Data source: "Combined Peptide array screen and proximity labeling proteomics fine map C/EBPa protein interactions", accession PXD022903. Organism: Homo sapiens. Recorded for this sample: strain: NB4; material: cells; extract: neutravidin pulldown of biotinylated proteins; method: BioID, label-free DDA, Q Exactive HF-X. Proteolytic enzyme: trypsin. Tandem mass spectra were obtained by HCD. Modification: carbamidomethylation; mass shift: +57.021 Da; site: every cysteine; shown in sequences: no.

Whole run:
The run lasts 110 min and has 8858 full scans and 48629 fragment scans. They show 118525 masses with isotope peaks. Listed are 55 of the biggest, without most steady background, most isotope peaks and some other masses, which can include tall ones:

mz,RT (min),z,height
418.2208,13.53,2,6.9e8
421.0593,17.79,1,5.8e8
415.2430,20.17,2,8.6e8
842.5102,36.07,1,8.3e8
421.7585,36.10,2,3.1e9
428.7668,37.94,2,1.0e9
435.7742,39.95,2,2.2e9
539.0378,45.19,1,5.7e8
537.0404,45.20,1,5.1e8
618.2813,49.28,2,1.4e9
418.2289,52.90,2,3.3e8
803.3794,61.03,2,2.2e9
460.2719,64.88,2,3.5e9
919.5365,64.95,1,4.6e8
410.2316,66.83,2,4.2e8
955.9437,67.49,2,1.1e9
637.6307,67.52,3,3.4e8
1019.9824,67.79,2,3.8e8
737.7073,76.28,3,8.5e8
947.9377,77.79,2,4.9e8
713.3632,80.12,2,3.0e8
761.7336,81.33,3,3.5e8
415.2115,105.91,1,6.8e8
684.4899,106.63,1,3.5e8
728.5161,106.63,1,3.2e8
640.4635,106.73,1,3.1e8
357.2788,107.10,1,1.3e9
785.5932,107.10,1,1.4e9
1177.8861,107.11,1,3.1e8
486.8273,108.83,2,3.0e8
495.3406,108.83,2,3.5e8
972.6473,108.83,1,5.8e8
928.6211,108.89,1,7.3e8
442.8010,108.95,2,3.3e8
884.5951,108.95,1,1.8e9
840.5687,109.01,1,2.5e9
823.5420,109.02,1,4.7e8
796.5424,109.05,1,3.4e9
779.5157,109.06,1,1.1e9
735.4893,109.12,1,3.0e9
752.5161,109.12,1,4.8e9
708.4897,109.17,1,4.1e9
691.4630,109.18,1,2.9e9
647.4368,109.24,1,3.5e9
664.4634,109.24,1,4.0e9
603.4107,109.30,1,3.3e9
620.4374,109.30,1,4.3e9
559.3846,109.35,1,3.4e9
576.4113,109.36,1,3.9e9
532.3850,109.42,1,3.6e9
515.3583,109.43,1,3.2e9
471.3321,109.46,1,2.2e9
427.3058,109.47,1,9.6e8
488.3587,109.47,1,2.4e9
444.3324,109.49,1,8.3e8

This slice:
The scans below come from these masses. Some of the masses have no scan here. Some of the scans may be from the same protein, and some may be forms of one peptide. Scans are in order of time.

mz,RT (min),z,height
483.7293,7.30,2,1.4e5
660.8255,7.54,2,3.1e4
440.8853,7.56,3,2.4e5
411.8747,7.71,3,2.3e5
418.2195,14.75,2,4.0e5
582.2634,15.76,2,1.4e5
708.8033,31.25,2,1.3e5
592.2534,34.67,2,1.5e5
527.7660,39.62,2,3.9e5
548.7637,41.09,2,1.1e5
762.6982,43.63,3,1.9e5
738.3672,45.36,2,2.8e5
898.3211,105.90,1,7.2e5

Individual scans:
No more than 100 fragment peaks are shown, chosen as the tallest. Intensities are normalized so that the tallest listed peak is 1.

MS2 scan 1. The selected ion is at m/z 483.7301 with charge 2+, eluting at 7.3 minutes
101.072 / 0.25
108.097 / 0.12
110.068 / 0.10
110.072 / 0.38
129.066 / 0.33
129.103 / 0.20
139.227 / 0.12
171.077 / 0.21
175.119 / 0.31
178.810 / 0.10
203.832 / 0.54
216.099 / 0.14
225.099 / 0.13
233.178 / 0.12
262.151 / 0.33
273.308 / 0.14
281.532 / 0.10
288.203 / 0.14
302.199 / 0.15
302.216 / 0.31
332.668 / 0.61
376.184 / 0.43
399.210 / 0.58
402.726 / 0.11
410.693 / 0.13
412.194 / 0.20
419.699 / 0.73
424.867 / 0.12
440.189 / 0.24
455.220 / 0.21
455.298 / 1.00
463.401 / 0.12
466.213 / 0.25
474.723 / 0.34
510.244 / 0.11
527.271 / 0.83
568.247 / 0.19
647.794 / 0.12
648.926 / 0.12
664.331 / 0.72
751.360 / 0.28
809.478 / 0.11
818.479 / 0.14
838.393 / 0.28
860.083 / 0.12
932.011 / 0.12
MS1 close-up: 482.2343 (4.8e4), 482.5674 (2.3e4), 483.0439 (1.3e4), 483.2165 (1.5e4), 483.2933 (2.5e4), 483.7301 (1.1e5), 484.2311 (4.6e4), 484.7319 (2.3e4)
Candidate: GASSHQHSR
Assignment confidence: 99%
Alternatives: none in contention
Source protein: Histone H3-like centromeric protein A (CENPA, P49450)
Matched peaks:
ion	m/z
y4	527.271
y7^2	419.699
y5	664.331
y5^2	332.668
y3	399.210
y6^2	376.184
imm H	110.072
parent-18^2	474.723
b2	129.066
y2	262.151
y1	175.119
y7	838.393
y6	751.360
a2	101.072
b5	440.189
y8^2	455.220
a5	412.194
b6	568.247
b3	216.099
int SH	225.099
y7-18^2	410.693
y4-17	510.244

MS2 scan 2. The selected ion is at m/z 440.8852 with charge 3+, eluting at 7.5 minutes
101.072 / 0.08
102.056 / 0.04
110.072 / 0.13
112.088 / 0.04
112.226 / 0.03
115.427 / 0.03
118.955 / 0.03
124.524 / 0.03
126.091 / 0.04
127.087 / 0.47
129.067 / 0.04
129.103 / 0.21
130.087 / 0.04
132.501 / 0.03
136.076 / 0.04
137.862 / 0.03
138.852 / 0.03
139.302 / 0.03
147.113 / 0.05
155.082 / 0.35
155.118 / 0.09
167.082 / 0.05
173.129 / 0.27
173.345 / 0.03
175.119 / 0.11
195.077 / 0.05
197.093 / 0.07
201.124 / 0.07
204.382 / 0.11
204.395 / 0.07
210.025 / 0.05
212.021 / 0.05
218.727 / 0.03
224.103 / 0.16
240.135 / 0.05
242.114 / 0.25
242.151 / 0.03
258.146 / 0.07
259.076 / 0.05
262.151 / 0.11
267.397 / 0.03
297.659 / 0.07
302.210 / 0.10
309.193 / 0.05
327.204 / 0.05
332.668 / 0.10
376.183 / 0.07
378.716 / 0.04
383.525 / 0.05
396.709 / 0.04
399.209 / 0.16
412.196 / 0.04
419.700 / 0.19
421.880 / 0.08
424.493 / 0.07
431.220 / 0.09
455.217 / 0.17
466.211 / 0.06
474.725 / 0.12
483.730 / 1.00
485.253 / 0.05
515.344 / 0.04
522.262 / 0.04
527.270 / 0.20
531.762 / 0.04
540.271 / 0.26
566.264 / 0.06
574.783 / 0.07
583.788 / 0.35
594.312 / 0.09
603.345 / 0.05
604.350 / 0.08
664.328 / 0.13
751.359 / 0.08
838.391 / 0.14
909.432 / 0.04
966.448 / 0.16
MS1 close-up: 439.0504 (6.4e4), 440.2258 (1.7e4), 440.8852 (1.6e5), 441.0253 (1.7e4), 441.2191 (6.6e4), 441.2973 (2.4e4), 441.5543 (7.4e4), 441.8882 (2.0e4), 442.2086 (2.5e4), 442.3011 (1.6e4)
Relative to scan 1, the neutral mass is about 354.19 Da heavier. Shared peaks include scan 1's y4, y5, y5^2, y6, y6^2, y7, y7^2 and y8^2.
Candidate: GPSLGASSHQHSR
Assignment confidence: 99%
Alternatives: none in contention
Source protein: Histone H3-like centromeric protein A (CENPA, P49450)
Matched peaks:
ion	m/z
y9^2	483.730
a2	127.087
y11^2	583.788
b2	155.082
int SL-28	173.129
y10^2	540.271
b3	242.114
y4	527.270
y7^2	419.700
y8^2	455.217
y3	399.209
y9	966.448
b3-18	224.103
y7	838.391
imm H	110.072
y5	664.328
y9-18^2	474.725
y2	262.151
y1	175.119
y5^2	332.668
y12^3	421.880
y6	751.359
imm Q	101.072
int SL	201.124
y11-18^2	574.783
y6^2	376.183
int SLG	258.146
int SLG-18	240.135
y10-17^2	531.762
int GA	129.067
y8	909.432
imm R-17	112.088
int LGA	242.151

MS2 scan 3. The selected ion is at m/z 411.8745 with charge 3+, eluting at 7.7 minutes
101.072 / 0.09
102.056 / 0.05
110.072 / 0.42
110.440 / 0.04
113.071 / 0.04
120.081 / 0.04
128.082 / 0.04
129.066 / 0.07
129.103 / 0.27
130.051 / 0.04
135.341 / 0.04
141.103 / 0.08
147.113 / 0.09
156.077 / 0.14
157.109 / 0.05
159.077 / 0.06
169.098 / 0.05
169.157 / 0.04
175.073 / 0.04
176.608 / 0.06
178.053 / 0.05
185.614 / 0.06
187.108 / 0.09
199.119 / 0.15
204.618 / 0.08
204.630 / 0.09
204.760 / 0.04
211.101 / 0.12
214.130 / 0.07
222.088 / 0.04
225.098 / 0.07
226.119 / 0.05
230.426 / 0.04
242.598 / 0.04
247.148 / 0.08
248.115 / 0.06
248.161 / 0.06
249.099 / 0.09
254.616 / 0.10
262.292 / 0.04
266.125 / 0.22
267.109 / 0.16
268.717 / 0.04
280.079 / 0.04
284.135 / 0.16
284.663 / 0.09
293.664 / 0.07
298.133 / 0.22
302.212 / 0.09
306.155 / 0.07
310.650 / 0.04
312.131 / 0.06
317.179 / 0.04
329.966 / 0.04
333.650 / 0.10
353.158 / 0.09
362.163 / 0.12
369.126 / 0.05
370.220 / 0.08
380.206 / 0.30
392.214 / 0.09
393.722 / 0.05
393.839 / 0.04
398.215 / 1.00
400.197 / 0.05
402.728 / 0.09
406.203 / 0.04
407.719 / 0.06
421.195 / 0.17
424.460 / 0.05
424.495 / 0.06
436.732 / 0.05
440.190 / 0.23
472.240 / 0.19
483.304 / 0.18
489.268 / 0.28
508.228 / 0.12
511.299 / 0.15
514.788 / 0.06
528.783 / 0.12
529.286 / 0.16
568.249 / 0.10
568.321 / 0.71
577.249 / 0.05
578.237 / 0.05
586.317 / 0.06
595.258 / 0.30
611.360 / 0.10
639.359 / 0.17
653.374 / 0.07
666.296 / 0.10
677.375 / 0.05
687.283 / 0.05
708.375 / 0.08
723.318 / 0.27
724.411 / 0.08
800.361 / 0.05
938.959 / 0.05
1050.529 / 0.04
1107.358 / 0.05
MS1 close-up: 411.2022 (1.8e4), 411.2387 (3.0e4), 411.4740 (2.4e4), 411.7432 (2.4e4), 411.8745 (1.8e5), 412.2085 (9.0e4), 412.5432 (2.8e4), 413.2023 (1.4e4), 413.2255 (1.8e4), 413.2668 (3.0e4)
Candidate: RGPSLGASSHQH
Assignment confidence: 99%
Alternatives: none in contention
Source protein: Histone H3-like centromeric protein A (CENPA, P49450)
Matched peaks:
ion	m/z
b4	398.215
b6	568.321
imm H	110.072
b4-18	380.206
y5	595.258
y7	723.318
int SSHQ	440.190
y2-18	266.125
y5^2	298.133
a5	483.304
b7	639.359
y3	421.195
y2	284.135
y2-17	267.109
b5	511.299
y1	156.077
y4	508.228
y7^2	362.163
y3^2	211.101
a7	611.360
y6^2	333.650
y4^2	254.616
y6	666.296
imm Q	101.072
b6^2	284.663
y7-18^2	353.158
a4	370.220
b5-18^2	247.148
b8-18	708.375
int GA	129.066
b2	214.130
int SH	225.098
int AS	159.077
int SSH	312.131
y5-17	578.237
y5-18	577.249
parent-17^3	406.203
int SS	175.073

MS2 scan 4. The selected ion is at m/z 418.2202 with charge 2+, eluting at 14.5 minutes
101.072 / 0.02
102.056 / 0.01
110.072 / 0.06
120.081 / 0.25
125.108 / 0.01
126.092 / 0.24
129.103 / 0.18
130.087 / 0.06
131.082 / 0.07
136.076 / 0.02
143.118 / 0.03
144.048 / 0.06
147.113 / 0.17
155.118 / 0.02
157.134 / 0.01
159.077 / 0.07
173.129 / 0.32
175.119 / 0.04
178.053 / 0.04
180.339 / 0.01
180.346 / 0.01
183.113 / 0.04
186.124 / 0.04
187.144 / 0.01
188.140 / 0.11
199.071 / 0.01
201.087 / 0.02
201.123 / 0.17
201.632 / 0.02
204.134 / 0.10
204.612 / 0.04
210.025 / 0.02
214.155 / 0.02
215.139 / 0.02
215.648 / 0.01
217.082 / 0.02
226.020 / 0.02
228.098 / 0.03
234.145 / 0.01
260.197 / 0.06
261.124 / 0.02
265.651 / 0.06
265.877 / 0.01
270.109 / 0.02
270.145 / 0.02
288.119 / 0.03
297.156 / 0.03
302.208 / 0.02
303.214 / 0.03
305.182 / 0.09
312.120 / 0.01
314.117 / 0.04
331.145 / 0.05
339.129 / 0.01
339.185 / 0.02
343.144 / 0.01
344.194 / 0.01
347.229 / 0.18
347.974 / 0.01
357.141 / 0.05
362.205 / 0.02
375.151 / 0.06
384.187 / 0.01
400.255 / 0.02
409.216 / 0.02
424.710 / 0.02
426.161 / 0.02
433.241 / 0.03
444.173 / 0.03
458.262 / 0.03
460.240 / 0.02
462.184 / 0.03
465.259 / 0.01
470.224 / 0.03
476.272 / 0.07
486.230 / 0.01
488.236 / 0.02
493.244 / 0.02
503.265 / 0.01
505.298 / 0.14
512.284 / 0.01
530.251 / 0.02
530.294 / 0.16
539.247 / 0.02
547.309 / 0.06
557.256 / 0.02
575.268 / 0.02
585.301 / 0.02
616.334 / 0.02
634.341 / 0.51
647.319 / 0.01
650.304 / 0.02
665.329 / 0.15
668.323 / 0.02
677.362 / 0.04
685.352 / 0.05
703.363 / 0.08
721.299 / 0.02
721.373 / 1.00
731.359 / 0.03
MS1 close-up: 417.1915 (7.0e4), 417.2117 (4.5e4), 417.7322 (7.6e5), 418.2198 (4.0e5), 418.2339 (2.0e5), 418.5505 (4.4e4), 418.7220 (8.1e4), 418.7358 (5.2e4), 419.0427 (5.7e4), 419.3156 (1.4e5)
Candidate: SAFPAQSK
Assignment confidence: 99%
Alternatives: none in contention
Source protein: Zinc finger protein 217 (ZNF217, O75362)
Matched peaks:
ion	m/z
imm F	120.081
y1-18	129.103
y1	147.113
y5	530.294
a2	131.082
b2	159.077
y5^2	265.651
y1-17	130.087
y6	677.362
y4	433.241
y6^2	339.185
imm Q	101.072
parent-18^2	409.216
y3	362.205
y2	234.145
y3-18	344.194
y5-18	512.284

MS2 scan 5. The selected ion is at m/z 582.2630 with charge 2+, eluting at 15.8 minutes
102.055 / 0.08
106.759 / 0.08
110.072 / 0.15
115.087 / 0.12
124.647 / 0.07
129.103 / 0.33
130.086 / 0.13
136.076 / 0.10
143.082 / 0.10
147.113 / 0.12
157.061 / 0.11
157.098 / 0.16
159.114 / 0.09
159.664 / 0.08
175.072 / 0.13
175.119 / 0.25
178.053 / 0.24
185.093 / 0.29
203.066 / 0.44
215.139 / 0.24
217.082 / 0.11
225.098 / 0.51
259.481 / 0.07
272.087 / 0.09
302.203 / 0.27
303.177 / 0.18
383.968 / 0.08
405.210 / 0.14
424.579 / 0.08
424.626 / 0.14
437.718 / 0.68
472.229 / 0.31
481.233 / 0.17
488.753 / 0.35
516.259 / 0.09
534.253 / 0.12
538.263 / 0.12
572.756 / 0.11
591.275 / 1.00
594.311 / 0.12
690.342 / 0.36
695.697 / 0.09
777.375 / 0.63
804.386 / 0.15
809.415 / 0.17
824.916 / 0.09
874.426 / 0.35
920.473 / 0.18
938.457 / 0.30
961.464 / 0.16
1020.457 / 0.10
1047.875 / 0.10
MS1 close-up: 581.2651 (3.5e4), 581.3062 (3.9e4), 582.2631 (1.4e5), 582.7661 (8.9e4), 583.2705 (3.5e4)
Candidate: SDSPSVGETER
Assignment confidence: 99%
Alternatives: none in contention
Source protein: Poly(A) polymerase gamma (PAPOLG, Q9BWT3)
Matched peaks:
ion	m/z
y5	591.275
y8^2	437.718
y7	777.375
b2	203.066
y6	690.342
y8	874.426
int VG-28	129.103
y9-18^2	472.229
int SP	185.093
y1	175.119
y9^2	481.233
int VG	157.098
y9	961.464
y3	405.210
a2	175.072
y4	534.253
b3-18	272.087
imm E	102.055

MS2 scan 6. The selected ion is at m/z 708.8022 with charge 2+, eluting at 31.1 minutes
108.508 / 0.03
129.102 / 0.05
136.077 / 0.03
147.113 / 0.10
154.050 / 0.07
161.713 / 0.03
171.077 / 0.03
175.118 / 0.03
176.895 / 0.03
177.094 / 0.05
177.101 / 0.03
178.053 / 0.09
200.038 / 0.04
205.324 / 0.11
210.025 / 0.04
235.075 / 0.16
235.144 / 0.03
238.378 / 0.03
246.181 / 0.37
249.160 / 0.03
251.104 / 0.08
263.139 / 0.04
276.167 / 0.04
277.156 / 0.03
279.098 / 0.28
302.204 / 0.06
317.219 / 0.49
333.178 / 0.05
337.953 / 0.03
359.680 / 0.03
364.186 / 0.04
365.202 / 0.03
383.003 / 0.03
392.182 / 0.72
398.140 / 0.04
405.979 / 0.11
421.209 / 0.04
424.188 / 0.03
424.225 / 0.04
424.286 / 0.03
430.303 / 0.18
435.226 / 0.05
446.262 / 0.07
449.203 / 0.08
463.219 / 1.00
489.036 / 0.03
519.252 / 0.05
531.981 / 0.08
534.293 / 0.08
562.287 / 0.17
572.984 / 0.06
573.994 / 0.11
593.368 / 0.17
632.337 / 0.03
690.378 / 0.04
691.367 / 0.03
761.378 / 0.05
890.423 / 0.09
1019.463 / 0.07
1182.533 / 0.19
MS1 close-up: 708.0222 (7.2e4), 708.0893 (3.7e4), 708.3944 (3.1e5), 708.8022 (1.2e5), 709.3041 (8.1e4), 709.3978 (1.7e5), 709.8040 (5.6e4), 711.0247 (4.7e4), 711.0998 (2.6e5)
Candidate: SM[Oxidation]YEEEINETR
Assignment confidence: 90%
Alternatives: none in contention
Source protein: Lamin-B1 (LMNB1, P20700)
Matched peaks:
ion	m/z
y9	1182.533
b2	235.075
y7	890.423
y8	1019.463
y6	761.378
y4	519.252
y2	276.167
b3	398.140
y5	632.337
y1	175.118
b2-64	171.077
imm Y	136.077

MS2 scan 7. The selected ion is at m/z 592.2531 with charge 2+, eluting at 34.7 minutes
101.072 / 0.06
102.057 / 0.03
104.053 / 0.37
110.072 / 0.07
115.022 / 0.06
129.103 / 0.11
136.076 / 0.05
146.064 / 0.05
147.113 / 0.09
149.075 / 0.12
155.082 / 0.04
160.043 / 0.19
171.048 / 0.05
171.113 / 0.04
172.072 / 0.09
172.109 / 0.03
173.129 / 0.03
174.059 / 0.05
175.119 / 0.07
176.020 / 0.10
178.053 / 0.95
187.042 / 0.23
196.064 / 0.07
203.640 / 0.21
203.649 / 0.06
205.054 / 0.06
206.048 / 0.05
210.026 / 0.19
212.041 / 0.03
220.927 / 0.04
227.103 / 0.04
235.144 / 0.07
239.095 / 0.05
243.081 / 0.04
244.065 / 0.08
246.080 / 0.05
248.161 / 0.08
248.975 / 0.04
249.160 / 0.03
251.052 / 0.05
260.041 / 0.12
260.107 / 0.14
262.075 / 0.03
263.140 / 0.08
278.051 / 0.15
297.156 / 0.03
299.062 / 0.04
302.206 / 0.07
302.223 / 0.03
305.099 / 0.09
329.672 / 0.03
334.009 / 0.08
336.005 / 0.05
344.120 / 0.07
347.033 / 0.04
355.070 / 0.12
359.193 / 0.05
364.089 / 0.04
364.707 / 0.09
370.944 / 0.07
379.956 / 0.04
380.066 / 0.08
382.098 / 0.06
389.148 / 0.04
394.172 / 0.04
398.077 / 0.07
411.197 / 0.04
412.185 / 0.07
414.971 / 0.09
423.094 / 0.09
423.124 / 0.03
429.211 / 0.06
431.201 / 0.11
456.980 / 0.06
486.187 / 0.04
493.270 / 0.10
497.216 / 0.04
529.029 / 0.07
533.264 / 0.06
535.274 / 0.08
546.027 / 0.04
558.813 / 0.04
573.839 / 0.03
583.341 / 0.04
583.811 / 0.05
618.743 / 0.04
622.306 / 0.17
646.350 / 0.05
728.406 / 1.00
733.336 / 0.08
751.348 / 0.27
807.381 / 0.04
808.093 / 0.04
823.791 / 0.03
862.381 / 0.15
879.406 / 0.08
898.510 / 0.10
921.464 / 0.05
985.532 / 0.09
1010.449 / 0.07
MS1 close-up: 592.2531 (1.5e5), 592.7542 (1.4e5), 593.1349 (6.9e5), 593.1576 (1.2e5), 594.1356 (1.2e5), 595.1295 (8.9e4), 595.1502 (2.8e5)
Candidate: [Acetyl]-MMQESGTETK
Assignment confidence: 99%
Alternatives: none in contention
Source protein: Forkhead box protein P1 (FOXP1, Q9H334)
Matched peaks:
ion	m/z
imm M	104.053
y7	751.348
y6	622.306
y8-17	862.381
y1-18	129.103
y8-18^2	431.201
b2	305.099
y1	147.113
y2	248.161
y5	535.274
y7-18	733.336
y8	879.406
y9	1010.449
imm Q	101.072
y3-18	359.193
b1	174.059
a1	146.064
y9-17^2	497.216
imm E	102.057

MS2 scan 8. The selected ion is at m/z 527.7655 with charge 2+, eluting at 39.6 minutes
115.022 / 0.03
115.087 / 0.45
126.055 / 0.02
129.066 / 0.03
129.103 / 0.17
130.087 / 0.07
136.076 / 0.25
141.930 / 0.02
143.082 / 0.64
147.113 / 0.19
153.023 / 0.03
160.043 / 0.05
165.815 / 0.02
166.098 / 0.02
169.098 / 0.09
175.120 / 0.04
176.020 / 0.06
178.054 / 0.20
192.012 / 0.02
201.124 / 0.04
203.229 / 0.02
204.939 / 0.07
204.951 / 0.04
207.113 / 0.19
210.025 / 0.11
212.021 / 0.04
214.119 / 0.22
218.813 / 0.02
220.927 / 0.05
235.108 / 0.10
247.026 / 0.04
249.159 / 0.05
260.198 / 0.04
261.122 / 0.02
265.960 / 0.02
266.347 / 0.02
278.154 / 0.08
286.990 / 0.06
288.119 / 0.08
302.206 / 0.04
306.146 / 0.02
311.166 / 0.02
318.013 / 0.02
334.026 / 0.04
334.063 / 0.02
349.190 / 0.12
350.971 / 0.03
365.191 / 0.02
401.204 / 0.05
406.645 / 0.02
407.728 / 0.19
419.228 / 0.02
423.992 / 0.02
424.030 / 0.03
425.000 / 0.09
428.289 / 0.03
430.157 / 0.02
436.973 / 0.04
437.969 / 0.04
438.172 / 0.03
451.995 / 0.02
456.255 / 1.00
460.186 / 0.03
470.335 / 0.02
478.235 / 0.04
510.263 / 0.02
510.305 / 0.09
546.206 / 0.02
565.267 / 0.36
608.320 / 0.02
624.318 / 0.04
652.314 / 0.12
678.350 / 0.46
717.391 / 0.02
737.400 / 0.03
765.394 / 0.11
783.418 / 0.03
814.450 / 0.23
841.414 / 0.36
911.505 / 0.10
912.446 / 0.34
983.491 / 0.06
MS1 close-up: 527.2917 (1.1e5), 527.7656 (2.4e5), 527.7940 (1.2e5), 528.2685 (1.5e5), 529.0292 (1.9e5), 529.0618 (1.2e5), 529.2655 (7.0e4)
Candidate: AAAYLSEAMK
Assignment confidence: 99%
Alternatives: none in contention
Source protein: Nuclear receptor-binding factor 2 (NRBF2, Q96F24)
Matched peaks:
ion	m/z
b2	143.082
y6	678.350
a2	115.087
y7	841.414
y5	565.267
y8	912.446
imm Y	136.076
b3	214.119
int AY-28	207.113
y1	147.113
y1-18	129.103
y3	349.190
int AY	235.108
int SEA	288.119
y2	278.154
y1-17	130.087
y9	983.491
int LSEA	401.204
y4	478.235
int LS	201.124
int AAY	306.146
int AAYL	419.228

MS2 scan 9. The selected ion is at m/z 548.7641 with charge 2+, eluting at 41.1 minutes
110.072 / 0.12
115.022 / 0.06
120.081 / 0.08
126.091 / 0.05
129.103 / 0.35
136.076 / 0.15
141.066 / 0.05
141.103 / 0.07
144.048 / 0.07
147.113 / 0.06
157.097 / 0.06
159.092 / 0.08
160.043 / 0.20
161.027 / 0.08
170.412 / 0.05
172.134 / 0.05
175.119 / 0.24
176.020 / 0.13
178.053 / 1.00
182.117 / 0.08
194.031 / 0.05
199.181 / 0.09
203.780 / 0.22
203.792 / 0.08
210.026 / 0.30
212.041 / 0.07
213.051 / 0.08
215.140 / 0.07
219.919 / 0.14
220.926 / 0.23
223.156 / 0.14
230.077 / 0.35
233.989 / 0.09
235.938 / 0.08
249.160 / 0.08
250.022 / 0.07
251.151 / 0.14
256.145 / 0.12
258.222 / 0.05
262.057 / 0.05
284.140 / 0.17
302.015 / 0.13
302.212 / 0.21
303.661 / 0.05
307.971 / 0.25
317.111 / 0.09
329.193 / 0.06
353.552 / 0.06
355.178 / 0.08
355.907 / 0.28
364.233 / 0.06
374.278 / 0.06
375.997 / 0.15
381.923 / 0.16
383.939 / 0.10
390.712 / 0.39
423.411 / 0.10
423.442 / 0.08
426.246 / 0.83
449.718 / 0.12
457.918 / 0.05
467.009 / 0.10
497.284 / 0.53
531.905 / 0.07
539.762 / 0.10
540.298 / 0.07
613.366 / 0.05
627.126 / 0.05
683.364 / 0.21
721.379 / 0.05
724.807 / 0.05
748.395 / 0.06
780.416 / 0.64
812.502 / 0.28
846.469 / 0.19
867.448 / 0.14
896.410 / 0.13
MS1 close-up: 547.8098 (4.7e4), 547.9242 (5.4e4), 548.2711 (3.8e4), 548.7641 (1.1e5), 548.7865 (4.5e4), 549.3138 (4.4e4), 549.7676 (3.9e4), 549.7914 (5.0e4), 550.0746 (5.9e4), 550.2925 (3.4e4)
Candidate: NDSPWAPPGR
Assignment confidence: 99%
Alternatives: none in contention
Source protein: Zinc finger protein 217 (ZNF217, O75362)
Matched peaks:
ion	m/z
y4	426.246
y7	780.416
y5	497.284
y7^2	390.712
b2	230.077
y1	175.119
y6	683.364
y8	867.448
parent-18^2	539.762
b3	317.111
int PWA	355.178
imm W	159.092
b2-17	213.051
y3	329.193

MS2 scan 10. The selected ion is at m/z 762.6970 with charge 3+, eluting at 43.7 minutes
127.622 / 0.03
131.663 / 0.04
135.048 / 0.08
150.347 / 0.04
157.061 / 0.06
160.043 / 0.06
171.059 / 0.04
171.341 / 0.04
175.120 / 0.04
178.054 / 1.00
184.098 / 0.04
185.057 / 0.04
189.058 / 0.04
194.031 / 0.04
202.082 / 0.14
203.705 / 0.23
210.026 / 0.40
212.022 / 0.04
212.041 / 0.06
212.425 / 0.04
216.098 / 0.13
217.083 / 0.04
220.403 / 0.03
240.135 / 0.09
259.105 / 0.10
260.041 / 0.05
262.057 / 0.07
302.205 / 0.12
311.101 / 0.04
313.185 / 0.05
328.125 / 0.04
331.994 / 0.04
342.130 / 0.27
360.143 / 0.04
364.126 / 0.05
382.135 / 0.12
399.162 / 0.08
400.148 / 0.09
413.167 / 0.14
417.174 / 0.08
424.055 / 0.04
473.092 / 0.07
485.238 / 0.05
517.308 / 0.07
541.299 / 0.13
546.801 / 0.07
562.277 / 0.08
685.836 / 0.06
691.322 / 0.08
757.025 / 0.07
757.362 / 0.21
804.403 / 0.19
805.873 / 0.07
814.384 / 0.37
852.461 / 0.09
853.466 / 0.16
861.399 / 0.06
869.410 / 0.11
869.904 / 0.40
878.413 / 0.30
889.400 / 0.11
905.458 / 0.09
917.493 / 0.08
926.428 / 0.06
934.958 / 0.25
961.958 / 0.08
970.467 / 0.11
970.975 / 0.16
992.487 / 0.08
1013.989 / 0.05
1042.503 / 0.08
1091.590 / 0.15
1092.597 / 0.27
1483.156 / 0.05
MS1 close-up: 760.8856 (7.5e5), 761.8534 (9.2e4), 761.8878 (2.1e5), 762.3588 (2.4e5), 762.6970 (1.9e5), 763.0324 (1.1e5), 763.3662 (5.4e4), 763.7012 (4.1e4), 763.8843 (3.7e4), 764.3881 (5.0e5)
Candidate: SNGSAIQNGSGGSNHLLECGGLR selected as M+1
Assignment confidence: 99%
Alternatives: none in contention
Source protein: Forkhead box protein P1 (FOXP1, Q9H334)
Matched peaks:
ion	m/z
y17-17^2	869.904
y16^2	814.384
y17^2	878.413
y18^2	934.958
y15^2	757.362
y7	804.403
y19^2 13C	970.975
b2	202.082
int GSA	216.098
y17-18^2	869.410
y19^2	970.467
b3	259.105
b5-17	400.148
y6	691.322
y21^2	1042.503
y8	917.493
y5	562.277
b5	417.174
b5-18	399.162
y19-17^2	961.958
y16-17^2	805.873
y20^2	1013.989
int AIQ	313.185
b2-17	185.057
y1	175.120
b4-18	328.125

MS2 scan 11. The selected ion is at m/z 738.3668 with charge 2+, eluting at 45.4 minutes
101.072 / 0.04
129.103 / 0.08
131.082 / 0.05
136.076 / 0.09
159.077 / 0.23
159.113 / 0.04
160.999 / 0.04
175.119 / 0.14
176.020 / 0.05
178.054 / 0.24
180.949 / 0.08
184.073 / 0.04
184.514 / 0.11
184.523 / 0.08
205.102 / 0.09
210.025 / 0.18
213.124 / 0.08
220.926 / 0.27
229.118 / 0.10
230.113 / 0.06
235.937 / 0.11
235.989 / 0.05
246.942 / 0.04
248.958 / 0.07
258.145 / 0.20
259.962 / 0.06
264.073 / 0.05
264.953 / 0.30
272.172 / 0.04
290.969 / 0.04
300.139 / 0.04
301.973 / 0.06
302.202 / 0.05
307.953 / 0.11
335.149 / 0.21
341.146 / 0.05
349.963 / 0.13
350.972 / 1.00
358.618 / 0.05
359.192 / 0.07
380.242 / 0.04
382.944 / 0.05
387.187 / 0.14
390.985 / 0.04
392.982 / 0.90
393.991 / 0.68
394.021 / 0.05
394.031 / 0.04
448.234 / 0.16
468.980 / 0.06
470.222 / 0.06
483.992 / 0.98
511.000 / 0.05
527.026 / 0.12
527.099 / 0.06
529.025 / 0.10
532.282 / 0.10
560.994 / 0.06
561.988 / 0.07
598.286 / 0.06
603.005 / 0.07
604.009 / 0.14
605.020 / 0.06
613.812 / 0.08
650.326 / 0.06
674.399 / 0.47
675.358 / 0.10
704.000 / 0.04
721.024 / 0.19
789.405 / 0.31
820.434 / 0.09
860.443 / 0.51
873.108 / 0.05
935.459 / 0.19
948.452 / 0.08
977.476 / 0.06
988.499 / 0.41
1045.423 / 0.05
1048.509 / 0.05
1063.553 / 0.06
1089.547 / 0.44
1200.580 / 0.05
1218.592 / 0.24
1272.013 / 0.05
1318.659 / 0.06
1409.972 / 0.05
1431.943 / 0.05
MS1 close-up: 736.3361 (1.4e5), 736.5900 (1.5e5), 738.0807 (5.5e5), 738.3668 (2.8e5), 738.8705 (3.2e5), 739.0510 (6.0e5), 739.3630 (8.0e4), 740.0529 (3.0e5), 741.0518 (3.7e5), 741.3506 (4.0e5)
Candidate: SAVETQANNLICR
Assignment confidence: 99%
Alternatives: none in contention
Source protein: Zinc finger protein 217 (ZNF217, O75362)
Matched peaks:
ion	m/z
y7	860.443
y9	1089.547
y8	988.499
y6	789.405
y10	1218.592
b2	159.077
y2	335.149
b3	258.145
y3	448.234
y1	175.119
b4	387.187
y5	675.358
a4	359.192
b5-18	470.222
y11-18^2	650.326
b6-18	598.286
a2	131.082
y10-18	1200.580
imm Q	101.072

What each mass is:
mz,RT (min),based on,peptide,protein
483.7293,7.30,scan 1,GASSHQHSR,CENPA
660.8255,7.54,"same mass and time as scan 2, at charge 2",GPSLGASSHQHSR,CENPA
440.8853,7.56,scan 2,GPSLGASSHQHSR,CENPA
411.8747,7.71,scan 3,RGPSLGASSHQH,CENPA
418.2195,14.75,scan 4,SAFPAQSK,ZNF217
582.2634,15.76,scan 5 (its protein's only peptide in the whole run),SDSPSVGETER,PAPOLG (rests on one peptide)
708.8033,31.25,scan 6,SM[Oxidation]YEEEINETR,LMNB1
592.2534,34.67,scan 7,[Acetyl]-MMQESGTETK,FOXP1
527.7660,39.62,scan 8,AAAYLSEAMK,NRBF2
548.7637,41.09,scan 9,NDSPWAPPGR,ZNF217
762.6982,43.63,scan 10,SNGSAIQNGSGGSNHLLECGGLR selected as M+1,FOXP1
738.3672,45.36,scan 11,SAVETQANNLICR,ZNF217
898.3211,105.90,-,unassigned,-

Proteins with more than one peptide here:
- Scans 1, 2 and 3: 3 peptides of Histone H3-like centromeric protein A (CENPA, P49450). These scans cover residues 29-42 of its 140 residues.
- Scans 4, 9 and 11: 3 peptides of Zinc finger protein 217 (ZNF217, O75362). These scans cover residues 630-642, 778-785 and 888-897 of its 1048 residues.
- Scans 7 and 10: 2 peptides of Forkhead box protein P1 (FOXP1, Q9H334). These scans cover residues 1-33 of its 677 residues.